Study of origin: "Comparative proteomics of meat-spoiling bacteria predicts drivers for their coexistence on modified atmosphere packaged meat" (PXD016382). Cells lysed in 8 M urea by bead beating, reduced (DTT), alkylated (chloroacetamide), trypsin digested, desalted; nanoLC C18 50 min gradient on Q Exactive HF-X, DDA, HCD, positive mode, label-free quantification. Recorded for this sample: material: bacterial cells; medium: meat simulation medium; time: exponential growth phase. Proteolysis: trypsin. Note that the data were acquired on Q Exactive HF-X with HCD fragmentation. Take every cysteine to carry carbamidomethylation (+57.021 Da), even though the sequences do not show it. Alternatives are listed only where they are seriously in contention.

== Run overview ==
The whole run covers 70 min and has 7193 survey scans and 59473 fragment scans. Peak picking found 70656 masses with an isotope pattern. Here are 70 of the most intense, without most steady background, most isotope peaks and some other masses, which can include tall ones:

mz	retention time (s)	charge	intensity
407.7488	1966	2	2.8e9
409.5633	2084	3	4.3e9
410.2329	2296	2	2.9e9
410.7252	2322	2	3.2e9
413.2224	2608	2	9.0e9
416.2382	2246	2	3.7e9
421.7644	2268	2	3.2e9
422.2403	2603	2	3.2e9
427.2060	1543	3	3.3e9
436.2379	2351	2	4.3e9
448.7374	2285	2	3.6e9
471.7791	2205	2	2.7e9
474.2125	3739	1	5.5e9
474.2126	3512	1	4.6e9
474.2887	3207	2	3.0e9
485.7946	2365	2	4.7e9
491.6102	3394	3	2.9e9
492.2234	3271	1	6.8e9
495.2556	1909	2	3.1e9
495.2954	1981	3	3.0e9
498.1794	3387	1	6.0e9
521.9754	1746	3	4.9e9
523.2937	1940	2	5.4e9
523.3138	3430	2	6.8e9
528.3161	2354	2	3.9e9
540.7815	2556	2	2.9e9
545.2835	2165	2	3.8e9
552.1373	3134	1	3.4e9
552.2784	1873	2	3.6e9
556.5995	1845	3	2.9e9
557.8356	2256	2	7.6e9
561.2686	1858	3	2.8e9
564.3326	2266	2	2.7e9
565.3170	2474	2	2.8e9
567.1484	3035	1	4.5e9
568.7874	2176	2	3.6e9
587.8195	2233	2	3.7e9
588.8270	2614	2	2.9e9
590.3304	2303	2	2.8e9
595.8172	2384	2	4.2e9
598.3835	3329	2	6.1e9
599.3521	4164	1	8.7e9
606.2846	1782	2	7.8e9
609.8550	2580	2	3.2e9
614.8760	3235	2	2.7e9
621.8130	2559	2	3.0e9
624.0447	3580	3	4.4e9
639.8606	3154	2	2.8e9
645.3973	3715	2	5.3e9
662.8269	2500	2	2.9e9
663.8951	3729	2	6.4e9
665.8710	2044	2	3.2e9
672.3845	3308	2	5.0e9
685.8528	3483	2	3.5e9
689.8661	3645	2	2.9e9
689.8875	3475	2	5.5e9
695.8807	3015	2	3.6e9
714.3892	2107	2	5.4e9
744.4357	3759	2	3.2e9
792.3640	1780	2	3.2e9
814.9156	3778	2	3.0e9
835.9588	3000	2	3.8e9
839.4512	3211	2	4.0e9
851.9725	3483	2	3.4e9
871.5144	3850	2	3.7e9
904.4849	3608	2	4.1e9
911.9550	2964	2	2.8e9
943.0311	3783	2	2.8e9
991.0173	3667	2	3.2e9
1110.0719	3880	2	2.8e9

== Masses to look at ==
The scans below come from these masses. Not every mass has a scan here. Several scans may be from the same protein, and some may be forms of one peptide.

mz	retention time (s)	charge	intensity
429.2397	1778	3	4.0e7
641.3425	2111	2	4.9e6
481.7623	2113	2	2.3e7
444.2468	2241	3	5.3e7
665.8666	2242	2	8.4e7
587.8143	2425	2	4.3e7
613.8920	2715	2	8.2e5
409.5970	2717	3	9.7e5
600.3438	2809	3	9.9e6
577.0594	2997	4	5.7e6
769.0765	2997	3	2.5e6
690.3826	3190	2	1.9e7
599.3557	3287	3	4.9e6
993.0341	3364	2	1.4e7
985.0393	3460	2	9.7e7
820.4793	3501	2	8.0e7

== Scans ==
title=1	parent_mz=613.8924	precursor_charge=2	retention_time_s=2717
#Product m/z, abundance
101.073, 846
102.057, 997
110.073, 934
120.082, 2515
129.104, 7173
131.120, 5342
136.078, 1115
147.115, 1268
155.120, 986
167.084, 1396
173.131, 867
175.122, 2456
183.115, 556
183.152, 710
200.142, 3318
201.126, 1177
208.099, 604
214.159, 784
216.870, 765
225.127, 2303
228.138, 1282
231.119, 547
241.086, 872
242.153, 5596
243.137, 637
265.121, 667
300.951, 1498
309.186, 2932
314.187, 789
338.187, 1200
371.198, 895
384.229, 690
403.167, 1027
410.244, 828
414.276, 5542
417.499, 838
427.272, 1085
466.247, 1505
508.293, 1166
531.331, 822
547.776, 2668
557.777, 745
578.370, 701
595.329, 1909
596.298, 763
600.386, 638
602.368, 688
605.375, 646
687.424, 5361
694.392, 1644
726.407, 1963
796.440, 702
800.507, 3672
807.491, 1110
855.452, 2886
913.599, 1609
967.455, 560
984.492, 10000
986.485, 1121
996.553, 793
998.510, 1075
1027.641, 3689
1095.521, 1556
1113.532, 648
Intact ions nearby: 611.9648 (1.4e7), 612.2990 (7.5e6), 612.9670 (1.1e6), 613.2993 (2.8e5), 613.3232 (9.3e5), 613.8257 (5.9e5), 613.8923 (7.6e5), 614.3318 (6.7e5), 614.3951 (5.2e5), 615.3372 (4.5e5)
Marked peaks:
- 175.12: y1 +R
- 600.39: y5
- 687.42: y6 +S
- 800.51: y7 +I
- 913.60: y8 +L
- 1027.64: y9 +N
- 578.37: y10++ +K
- 200.14: b2 +AK
- 314.19: b3 +N
- 427.27: b4 +L
- 183.12: b2-NH3
- 410.24: b4-NH3
- 605.38: precursor-NH3++
- 101.07: Imm-Q
Best candidate: AKNLISLAIQR
Conf.: near certain, 99%
Source protein: Ribonuclease Y (rny, A0AAW8RCZ2)
Likely co-fragmented peptide: LQEEIFQYR/2 at m/z 613.32, with b2 242.15, y2 338.19, b3 371.20, y3 466.25, y5 726.41, y6 855.45, y7 984.49

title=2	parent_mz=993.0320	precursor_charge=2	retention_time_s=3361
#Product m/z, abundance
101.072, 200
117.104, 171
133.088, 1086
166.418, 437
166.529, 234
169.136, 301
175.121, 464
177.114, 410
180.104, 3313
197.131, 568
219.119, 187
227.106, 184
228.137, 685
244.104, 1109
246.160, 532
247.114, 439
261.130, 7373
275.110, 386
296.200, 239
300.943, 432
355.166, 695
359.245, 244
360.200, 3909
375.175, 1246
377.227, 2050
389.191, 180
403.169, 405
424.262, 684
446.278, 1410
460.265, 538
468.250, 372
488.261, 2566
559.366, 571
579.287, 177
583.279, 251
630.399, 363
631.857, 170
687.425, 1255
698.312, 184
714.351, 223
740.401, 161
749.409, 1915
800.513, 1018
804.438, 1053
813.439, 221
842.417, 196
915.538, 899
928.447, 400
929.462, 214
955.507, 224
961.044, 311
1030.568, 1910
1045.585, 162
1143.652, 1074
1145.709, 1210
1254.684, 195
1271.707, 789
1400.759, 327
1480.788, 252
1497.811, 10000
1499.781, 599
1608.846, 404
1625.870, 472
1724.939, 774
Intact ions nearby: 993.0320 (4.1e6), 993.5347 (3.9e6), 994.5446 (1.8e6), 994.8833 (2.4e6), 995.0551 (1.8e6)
Marked peaks:
- 175.12: y1 +R
- 246.16: y2 +A
- 359.25: y3 +L
- 446.28: y4 +S
- 559.37: y5 +I
- 630.40: y6 +A
- 687.43: y7 +G
- 800.51: y8 +L
- 915.54: y9 +D
- 1030.57: y10 +D
- 1143.65: y11 +I
- 1271.71: y12 +Q
- 1400.76: y13 +E
- 1497.81: y14 +P
- 749.41: y14++
- 1625.87: y15 +Q
- 813.44: y15++
- 1724.94: y16 +V
- 261.13: b2 +IM[Oxidation]
- 360.20: b3 +V
- 488.26: b4 +Q
- 842.42: b7 +PEQ
- 955.51: b8 +I
- 1254.68: y12-NH3
- 1480.79: y14-NH3
- 740.40: y14-H2O++
- 1608.85: y15-NH3
- 804.44: y15-H2O++
- 197.13: b2-CH4SO
- 296.20: b3-CH4SO
- 424.26: b4-CH4SO
- 460.27: a4
- 219.12: int. M[Oxidation]V-CO
- 227.11: int. PE
- 228.14: int. VQ
- 247.11: int. M[Oxidation]V
- 355.17: int. QPE
- 375.18: int. M[Oxidation]VQ
- 468.25: int. PEQI
- 583.28: int. PEQID
- 698.31: int. PEQIDD
- 101.07: Imm-Q
Best candidate: IM[Oxidation]VQPEQIDDLGAISLAR
Conf.: near certain, 99%
Source protein: Ribonuclease Y (rny, A0AAW8RCZ2)

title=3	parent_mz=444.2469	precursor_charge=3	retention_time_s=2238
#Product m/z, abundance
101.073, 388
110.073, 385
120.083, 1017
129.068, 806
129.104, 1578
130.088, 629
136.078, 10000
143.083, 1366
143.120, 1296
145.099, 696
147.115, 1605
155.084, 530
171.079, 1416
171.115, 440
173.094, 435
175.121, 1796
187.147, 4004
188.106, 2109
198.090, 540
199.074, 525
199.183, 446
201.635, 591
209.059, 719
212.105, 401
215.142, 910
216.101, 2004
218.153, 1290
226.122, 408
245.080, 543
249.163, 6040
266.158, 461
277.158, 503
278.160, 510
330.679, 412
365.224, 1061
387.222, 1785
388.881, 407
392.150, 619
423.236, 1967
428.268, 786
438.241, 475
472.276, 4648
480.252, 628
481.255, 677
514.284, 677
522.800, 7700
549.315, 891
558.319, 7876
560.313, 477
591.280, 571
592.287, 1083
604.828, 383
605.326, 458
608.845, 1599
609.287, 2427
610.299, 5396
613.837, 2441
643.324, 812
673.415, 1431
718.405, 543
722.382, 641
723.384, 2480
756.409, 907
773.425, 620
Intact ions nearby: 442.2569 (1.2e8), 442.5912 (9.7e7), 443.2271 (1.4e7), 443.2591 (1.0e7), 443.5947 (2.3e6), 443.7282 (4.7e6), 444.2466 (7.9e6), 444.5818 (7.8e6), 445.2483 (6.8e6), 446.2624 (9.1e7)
Marked peaks:
- 175.12: y1 +R
- 201.64: y3++ +AR
- 266.16: y4++ +E
- 330.68: y5++ +E
- 387.22: y6++ +L
- 472.28: y8++ +GI
- 522.80: y9++ +T
- 558.32: y10++ +A
- 608.85: y11++ +T
- 216.10: b2 +NT
- 643.32: y5-NH3
- 756.41: y6-NH3
- 514.28: y9-NH3++
- 549.32: y10-H2O++
- 198.09: b2-H2O
- 199.07: b2-NH3
- 188.11: a2
- 438.24: precursor-H2O+++
Best candidate: NTATGILEEARR
Conf.: near certain, 99%
Source protein: Ribonuclease Y (rny, A0AAW8RCZ2)

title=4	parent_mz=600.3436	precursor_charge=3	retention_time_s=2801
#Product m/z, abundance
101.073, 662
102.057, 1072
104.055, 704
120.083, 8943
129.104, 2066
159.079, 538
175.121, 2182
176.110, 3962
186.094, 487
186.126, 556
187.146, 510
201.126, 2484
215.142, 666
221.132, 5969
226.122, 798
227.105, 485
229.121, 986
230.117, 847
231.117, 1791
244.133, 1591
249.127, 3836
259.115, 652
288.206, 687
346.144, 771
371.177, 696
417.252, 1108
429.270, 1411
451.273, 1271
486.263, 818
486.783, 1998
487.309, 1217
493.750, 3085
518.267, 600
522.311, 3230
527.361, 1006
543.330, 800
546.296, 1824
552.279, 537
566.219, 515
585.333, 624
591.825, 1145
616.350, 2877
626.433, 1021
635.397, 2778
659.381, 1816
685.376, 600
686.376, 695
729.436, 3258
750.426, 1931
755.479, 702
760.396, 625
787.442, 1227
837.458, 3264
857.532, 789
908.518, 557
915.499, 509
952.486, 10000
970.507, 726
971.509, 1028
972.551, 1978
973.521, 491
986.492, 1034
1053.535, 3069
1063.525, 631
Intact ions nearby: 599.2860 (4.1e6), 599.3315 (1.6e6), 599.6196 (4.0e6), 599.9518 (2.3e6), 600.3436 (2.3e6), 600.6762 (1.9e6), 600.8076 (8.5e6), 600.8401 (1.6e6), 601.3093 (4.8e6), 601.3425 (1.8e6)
Marked peaks:
- 175.12: y1 +R
- 417.25: y3 +LE
- 546.30: y4 +E
- 659.38: y5 +L
- 787.44: y6 +Q
- 915.50: y7 +Q
- 527.36: b5
- 626.43: b6 +V
- 755.48: b7 +E
- 101.07: Imm-Q
- 102.06: Imm-E
Best candidate: KATLLVEEQQLELER
Conf.: very likely, 90%
Source protein: Ribonuclease Y (rny, A0AAW8RCZ2)

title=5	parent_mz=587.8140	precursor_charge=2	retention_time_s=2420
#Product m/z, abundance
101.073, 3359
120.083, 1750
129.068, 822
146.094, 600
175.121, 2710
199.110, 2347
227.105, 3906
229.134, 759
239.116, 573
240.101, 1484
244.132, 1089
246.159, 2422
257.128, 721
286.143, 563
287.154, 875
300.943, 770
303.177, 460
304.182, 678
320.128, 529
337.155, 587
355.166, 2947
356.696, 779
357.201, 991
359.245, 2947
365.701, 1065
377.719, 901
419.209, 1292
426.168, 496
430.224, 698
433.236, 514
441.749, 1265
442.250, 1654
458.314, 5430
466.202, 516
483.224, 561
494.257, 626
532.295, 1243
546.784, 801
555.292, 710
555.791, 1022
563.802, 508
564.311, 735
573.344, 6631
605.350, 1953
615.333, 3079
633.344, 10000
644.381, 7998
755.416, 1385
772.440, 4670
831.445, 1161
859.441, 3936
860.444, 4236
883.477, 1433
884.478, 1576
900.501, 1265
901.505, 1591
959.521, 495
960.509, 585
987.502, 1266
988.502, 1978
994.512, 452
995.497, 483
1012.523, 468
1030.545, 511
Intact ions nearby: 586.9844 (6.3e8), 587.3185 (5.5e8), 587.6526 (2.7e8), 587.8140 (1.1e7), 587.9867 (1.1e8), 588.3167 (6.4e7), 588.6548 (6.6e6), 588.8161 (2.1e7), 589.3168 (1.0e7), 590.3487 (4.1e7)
Marked peaks:
- 175.12: y1 +R
- 246.16: y2 +A
- 365.70: y6++
- 959.52: y9 +ATG
- 229.13: y2-NH3
- 356.70: y6-H2O++
- 357.20: y6-NH3++
Best candidate: NTATGILEEAR
Conf.: long shot, 25%
Competing matches: anything else [likely, 75%]
Source protein: Ribonuclease Y (rny, A0AAW8RCZ2), if the peptide is right

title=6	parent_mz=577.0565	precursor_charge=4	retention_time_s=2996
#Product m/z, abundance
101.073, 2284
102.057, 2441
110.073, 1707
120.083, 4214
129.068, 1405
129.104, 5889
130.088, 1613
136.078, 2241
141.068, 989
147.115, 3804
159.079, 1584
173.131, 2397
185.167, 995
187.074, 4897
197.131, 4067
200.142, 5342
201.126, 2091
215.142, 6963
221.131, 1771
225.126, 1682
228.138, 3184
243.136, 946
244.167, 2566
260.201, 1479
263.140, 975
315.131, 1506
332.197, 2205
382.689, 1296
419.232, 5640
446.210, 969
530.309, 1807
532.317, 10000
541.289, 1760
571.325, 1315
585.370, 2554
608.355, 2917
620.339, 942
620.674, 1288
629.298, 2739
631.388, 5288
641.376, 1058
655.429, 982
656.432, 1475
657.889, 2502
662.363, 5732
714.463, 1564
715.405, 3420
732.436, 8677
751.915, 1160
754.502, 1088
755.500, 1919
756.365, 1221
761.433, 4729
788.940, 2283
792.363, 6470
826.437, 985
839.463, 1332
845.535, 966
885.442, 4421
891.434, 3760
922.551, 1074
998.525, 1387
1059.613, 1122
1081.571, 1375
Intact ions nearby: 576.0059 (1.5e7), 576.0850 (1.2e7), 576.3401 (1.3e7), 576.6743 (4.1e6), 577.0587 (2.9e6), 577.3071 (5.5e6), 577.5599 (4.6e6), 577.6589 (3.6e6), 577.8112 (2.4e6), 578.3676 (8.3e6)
Marked peaks:
- 147.12: y1 +K
- 260.20: y2 +I
- 585.37: y5 +PDL
- 922.55: y8 +SLH
- 1059.61: y9 +H
- 530.31: y9++
- 608.36: y11++ +GV
- 657.89: y12++ +V
- 715.41: y13++ +D
- 788.94: y14++ +F
- 839.46: y15++ +T
- 243.14: b2 +EI
- 129.10: y1-H2O
- 130.09: y1-NH3
- 571.33: y10-NH3++
- 225.13: b2-H2O
- 102.06: a1
- 215.14: a2
- 101.07: Imm-Q
- 110.07: Imm-H
- 120.08: Imm-F
Best candidate: EIGEQATFDVGVHSLHPDLIK
Conf.: very likely, 90%
Source protein: Ribonuclease Y (rny, A0AAW8RCZ2)

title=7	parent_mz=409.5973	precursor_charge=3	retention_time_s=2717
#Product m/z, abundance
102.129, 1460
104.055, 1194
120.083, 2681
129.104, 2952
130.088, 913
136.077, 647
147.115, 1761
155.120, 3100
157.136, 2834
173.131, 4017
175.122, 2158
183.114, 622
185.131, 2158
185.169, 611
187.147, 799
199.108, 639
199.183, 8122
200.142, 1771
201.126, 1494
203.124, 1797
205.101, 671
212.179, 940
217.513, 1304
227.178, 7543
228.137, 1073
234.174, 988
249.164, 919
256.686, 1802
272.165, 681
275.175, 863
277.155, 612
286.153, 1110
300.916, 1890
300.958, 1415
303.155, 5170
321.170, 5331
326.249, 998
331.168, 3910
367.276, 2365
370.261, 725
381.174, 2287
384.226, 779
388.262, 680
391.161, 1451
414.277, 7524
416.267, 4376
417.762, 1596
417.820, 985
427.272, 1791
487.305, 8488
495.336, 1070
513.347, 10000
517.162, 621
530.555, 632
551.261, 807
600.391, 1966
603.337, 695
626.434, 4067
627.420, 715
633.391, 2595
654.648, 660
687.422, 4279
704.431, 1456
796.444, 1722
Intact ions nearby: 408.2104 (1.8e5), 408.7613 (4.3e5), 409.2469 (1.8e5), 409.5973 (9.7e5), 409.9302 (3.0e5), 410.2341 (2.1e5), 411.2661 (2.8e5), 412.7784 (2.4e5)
Same neutral mass as scan 1, in a different charge state and at about the same time. The peaks in common include scan 1's b2, b4, y1, y5 and y6.
Marked peaks:
- 175.12: y1 +R
- 416.27: y3 +IQ
- 487.31: y4 +A
- 600.39: y5 +L
- 687.42: y6 +S
- 200.14: b2 +AK
- 427.27: b4 +NL
- 286.15: y2-NH3
- 183.11: b2-NH3
Best candidate: AKNLISLAIQR
Conf.: near certain, 99%
Source protein: Ribonuclease Y (rny, A0AAW8RCZ2)

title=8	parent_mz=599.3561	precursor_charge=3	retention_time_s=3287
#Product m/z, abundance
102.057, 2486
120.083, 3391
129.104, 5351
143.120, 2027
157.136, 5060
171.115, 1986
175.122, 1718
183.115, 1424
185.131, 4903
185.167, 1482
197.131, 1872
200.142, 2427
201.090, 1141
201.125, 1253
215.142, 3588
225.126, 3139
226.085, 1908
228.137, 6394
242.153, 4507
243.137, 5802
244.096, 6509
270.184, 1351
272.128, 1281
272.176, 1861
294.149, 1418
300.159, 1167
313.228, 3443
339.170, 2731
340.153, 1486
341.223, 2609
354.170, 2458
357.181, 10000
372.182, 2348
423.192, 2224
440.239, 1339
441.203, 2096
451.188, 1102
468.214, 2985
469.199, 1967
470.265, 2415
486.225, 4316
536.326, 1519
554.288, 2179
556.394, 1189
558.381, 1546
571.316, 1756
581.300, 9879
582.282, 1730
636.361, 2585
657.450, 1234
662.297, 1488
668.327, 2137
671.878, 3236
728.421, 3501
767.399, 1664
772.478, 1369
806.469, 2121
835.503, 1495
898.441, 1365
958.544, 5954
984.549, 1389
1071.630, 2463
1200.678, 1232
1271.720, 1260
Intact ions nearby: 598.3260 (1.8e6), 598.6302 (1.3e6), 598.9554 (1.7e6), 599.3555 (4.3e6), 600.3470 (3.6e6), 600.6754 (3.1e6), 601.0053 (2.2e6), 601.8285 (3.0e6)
Marked peaks:
- 175.12: y1 +R
- 558.38: y5
- 657.45: y6 +V
- 772.48: y7 +D
- 958.54: y9 +GE
- 1071.63: y10 +L
- 1200.68: y11 +E
- 1271.72: y12 +A
- 636.36: y12++
- 671.88: y13++ +A
- 728.42: y14++ +L
- 806.47: y16++ +GV
- 185.13: b2 +LA
- 242.15: b3 +G
- 341.22: b4 +V
- 157.14: a2
- 313.23: a4
- 228.14: int. AGV
- 270.18: int. GVL
- 272.13: int. AAE
- 102.06: Imm-E
Best candidate: LAGVLAAELGEDVALAKR
Conf.: near certain, 99%
Source protein: Ribonuclease Y (rny, A0AAW8RCZ2)
Likely co-fragmented peptide: GLEMVMNTFR/2 at m/z 599.30, with b2 171.12, b3 300.16, y5 668.33, y6 767.40, y7 898.44

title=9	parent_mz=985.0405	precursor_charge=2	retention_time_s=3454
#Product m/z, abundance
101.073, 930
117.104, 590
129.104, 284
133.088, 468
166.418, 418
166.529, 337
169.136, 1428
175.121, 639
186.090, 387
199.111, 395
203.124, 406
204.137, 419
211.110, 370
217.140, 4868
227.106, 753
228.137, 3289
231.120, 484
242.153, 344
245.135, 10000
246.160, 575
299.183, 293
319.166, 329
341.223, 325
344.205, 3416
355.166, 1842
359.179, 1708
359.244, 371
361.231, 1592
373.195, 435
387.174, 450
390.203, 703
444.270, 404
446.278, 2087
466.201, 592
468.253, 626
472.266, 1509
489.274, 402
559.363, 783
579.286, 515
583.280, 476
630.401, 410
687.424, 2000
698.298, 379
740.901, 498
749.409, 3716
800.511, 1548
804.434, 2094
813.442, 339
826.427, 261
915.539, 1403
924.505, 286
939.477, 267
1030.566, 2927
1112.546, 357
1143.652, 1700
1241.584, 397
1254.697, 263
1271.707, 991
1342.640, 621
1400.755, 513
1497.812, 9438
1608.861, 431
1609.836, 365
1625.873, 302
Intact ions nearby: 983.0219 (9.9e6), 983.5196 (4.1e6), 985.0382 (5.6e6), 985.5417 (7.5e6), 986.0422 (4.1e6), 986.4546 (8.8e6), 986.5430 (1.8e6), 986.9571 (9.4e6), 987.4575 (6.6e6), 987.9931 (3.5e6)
Relative to scan 2, this peptide measures about 15.98 Da lighter. Shared peaks include scan 2's y10, y11, y12, y13, y14, y14++, y15 and y15++. Moved by the same mass: scan 2's b4 to 472.27, b7 to 826.43.
Marked peaks:
- 175.12: y1 +R
- 246.16: y2 +A
- 359.24: y3 +L
- 446.28: y4 +S
- 559.36: y5 +I
- 630.40: y6 +A
- 687.42: y7 +G
- 800.51: y8 +L
- 915.54: y9 +D
- 1030.57: y10 +D
- 1143.65: y11 +I
- 1271.71: y12 +Q
- 1400.76: y13 +E
- 1497.81: y14 +P
- 749.41: y14++
- 1625.87: y15 +Q
- 813.44: y15++
- 245.14: b2 +IM
- 344.21: b3 +V
- 472.27: b4 +Q
- 826.43: b7 +PEQ
- 1254.70: y12-NH3
- 740.90: y14-NH3++
- 804.43: y15-H2O++
- 217.14: a2
- 444.27: a4
- 199.11: int. PE-CO
- 203.12: int. MV-CO
- 227.11: int. PE
- 228.14: int. VQ
- 231.12: int. MV
- 242.15: int. QI
- 355.17: int. QPE
- 359.18: int. MVQ
- 468.25: int. PEQI
- 583.28: int. PEQID
- 101.07: Imm-Q
Best candidate: IMVQPEQIDDLGAISLAR
Conf.: near certain, 99%
Source protein: Ribonuclease Y (rny, A0AAW8RCZ2)

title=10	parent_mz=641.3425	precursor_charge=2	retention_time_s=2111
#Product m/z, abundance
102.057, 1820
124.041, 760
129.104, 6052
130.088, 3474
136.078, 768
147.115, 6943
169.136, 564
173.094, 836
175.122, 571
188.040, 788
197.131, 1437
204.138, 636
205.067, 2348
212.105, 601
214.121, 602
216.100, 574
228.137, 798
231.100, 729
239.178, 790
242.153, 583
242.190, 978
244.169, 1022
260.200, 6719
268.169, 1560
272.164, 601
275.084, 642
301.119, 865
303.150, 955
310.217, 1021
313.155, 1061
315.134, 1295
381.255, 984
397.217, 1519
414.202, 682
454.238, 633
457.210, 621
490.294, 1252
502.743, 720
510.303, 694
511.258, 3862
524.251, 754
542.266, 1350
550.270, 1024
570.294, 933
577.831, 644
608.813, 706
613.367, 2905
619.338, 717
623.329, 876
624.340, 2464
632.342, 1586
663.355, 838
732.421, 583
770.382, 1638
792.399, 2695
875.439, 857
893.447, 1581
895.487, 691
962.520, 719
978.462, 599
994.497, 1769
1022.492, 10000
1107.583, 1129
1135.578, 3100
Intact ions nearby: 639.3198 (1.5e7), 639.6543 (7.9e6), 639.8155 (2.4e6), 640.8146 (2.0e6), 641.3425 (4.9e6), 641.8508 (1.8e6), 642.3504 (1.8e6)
Marked peaks:
- 147.12: y1 +K
- 260.20: y2 +L
- 490.29: y4 +TE
- 619.34: y5 +E
- 732.42: y6 +I
- 962.52: y8 +TE
- 550.27: b4
- 663.36: b5 +I
- 792.40: b6 +E
- 893.45: b7 +T
- 1022.49: b8 +E
- 1135.58: b9 +L
- 129.10: y1-H2O
- 130.09: y1-NH3
- 242.19: y2-H2O
- 303.15: b2-NH3
- 875.44: b7-H2O
- 502.74: b8-H2O++
- 994.50: a8
- 1107.58: a9
- 632.34: precursor-H2O++
- 231.10: int. TE
- 102.06: Imm-E
- 136.08: Imm-Y
Best candidate: YRTEIETELK
Conf.: very likely, 90%
Source protein: Ribonuclease Y (rny, A0AAW8RCZ2)

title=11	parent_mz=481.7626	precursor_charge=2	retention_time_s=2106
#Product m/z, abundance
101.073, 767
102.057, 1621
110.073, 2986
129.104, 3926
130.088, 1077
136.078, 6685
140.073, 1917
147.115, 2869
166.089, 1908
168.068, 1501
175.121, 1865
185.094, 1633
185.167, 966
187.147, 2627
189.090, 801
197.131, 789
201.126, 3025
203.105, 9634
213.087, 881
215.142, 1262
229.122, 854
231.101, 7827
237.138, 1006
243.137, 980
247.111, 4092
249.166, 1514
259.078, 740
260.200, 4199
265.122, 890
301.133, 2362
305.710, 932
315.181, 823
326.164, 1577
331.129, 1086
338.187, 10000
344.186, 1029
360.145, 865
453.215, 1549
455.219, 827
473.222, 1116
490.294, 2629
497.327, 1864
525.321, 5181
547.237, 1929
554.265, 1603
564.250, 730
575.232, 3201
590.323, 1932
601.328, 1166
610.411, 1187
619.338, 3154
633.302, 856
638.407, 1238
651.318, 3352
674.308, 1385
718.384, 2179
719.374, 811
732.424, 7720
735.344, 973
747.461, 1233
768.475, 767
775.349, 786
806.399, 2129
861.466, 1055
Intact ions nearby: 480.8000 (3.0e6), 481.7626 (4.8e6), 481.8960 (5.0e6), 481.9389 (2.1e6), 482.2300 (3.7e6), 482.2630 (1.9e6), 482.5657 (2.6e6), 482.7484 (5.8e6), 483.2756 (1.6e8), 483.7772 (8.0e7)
Against scan 10, this peptide measures about 319.16 Da lighter. The peaks in common include scan 10's y1, y2, y4, y5 and y6. Moved by the same mass: scan 10's b5 to 344.19 (b3 here).
Marked peaks:
- 147.12: y1 +K
- 260.20: y2 +L
- 490.29: y4 +TE
- 619.34: y5 +E
- 732.42: y6 +I
- 861.47: y7 +E
- 231.10: b2 +TE
- 344.19: b3 +I
- 129.10: y1-H2O
- 130.09: y1-NH3
- 237.14: y4-NH3++
- 601.33: y5-H2O
- 213.09: b2-H2O
- 455.22: b4-H2O
- 203.11: a2
- 360.15: int. ETE
- 102.06: Imm-E
Best candidate: TEIETELK
Conf.: near certain, 99%
Source protein: Ribonuclease Y (rny, A0AAW8RCZ2)

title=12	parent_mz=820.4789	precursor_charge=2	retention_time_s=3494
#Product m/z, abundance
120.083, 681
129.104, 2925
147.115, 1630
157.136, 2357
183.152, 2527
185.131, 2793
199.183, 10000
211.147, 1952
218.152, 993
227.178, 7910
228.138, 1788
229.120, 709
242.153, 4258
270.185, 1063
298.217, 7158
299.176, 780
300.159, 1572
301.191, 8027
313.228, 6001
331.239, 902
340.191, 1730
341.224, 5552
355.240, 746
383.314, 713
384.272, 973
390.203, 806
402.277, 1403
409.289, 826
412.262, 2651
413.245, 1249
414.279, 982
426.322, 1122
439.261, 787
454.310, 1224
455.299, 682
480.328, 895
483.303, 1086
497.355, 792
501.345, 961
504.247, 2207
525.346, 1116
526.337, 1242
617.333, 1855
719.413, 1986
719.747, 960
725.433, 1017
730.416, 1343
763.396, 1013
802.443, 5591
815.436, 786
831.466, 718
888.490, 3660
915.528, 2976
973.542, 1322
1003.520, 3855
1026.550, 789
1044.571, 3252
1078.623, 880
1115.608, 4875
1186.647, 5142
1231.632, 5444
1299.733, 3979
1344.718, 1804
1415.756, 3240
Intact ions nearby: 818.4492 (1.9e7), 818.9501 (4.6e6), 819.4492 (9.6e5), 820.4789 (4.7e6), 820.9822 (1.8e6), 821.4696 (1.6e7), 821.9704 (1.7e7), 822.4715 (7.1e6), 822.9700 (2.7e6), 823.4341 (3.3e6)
Compared with scan 8, the neutral mass is about 156.10 Da lighter. The peaks in common include scan 8's b2, b3 and b4. Shifted by that mass: that scan's y5 to 402.28 (y4 here), y6 to 501.35 (y5 here), y9 to 802.44 (y8 here), y10 to 915.53 (y9 here), y11 to 1044.57 (y10 here).
Marked peaks:
- 147.12: y1 +K
- 218.15: y2 +A
- 331.24: y3 +L
- 402.28: y4 +A
- 501.35: y5 +V
- 802.44: y8 +GED
- 915.53: y9 +L
- 1044.57: y10 +E
- 1115.61: y11 +A
- 1186.65: y12 +A
- 1299.73: y13 +L
- 185.13: b2 +LA
- 242.15: b3 +G
- 341.22: b4 +V
- 454.31: b5 +L
- 525.35: b6 +A
- 725.43: b8 +AE
- 129.10: y1-H2O
- 313.23: y3-H2O
- 719.41: y15-H2O++
- 157.14: a2
- 497.36: a6
- 228.14: int. AGV
- 270.19: int. GVL
- 300.16: int. ELG
- 355.24: int. VLAA
Best candidate: LAGVLAAELGEDVALAK
Conf.: near certain, 99%
Source protein: Ribonuclease Y (rny, A0AAW8RCZ2)

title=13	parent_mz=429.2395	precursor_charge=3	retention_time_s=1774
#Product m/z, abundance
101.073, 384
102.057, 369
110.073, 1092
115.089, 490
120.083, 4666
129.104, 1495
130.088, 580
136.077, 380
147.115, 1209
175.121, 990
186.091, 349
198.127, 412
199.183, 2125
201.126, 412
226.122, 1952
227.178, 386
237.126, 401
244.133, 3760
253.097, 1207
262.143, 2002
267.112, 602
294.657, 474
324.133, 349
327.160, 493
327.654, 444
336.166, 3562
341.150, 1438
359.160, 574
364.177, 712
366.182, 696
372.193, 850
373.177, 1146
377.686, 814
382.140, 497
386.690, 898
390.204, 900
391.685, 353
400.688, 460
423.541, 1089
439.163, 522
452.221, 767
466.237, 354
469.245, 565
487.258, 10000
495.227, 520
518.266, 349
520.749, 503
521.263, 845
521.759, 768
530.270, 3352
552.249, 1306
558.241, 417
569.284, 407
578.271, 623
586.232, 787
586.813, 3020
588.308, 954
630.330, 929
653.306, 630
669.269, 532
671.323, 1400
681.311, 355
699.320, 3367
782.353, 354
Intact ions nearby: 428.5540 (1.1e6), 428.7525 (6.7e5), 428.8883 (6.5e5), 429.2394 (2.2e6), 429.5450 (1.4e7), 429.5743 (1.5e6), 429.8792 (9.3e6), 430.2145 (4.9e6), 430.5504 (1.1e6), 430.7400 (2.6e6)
Marked peaks:
- 175.12: y1 +R
- 466.24: y7++
- 530.27: y8++ +Q
- 586.81: y9++ +L
- 227.18: b2 +LL
- 521.26: y8-H2O++
- 521.76: y8-NH3++
- 199.18: a2
- 101.07: Imm-Q
- 102.06: Imm-E
Best candidate: LLQREENLDR
Conf.: very likely, 90%
Source protein: Ribonuclease Y (rny, A0AAW8RCZ2)

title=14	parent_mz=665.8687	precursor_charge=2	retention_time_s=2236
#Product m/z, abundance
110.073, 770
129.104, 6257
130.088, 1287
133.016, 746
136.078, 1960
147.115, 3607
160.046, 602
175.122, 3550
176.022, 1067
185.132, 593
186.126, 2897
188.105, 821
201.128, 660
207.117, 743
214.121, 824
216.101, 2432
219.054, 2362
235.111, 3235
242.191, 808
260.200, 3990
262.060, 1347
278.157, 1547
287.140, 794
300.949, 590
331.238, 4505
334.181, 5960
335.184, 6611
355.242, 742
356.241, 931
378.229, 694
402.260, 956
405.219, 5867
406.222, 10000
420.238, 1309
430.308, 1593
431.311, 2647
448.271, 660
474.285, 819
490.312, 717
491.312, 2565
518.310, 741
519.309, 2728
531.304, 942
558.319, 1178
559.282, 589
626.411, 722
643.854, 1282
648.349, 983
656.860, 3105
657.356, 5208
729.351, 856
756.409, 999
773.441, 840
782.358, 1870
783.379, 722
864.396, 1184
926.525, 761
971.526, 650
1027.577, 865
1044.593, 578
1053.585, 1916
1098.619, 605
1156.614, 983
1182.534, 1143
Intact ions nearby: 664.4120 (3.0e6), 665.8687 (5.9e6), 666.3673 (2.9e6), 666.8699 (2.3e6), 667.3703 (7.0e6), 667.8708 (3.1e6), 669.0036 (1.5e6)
Same neutral mass as scan 3, at another charge and at about the same time. Recurring here: scan 3's b2, y1 and y10++.
Marked peaks:
- 175.12: y1 +R
- 402.26: y3 +AR
- 531.30: y4 +E
- 773.44: y6 +LE
- 1044.59: y9 +TGI
- 558.32: y10++ +A
- 216.10: b2 +NT
- 287.14: b3 +A
- 1156.61: b11
- 756.41: y6-NH3
- 926.53: y8-NH3
- 1027.58: y9-NH3
- 1098.62: y10-NH3
- 188.11: a2
- 656.86: precursor-H2O++
- 657.36: precursor-NH3++
Best candidate: NTATGILEEARR
Conf.: near certain, 99%
Source protein: Ribonuclease Y (rny, A0AAW8RCZ2)

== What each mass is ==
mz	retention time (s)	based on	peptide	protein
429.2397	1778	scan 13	LLQREENLDR	rny
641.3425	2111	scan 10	YRTEIETELK	rny
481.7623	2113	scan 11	TEIETELK	rny
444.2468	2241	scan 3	NTATGILEEARR	rny
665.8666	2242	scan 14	NTATGILEEARR	rny
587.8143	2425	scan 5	NTATGILEEAR (only a guess)	rny, if the peptide is right
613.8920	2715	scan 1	AKNLISLAIQR	rny
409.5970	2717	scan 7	AKNLISLAIQR	rny
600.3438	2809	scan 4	KATLLVEEQQLELER	rny
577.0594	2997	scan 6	EIGEQATFDVGVHSLHPDLIK	rny
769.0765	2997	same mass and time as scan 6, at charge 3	EIGEQATFDVGVHSLHPDLIK	rny
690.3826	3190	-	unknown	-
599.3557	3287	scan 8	LAGVLAAELGEDVALAKR	rny
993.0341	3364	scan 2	IM[Oxidation]VQPEQIDDLGAISLAR	rny
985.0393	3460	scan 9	IMVQPEQIDDLGAISLAR	rny
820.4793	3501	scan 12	LAGVLAAELGEDVALAK	rny

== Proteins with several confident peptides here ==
- Scans 1, 2, 3, 4, 6, 7, 8, 9, 10, 11, 12, 13 and 14: 10 peptides of Ribonuclease Y (rny, A0AAW8RCZ2). These scans cover residues 37-48, 68-77, 90-99, 131-145, 189-199, 300-320, 345-362 and 471-488 of its 519 residues. Scan 5 may belong here too.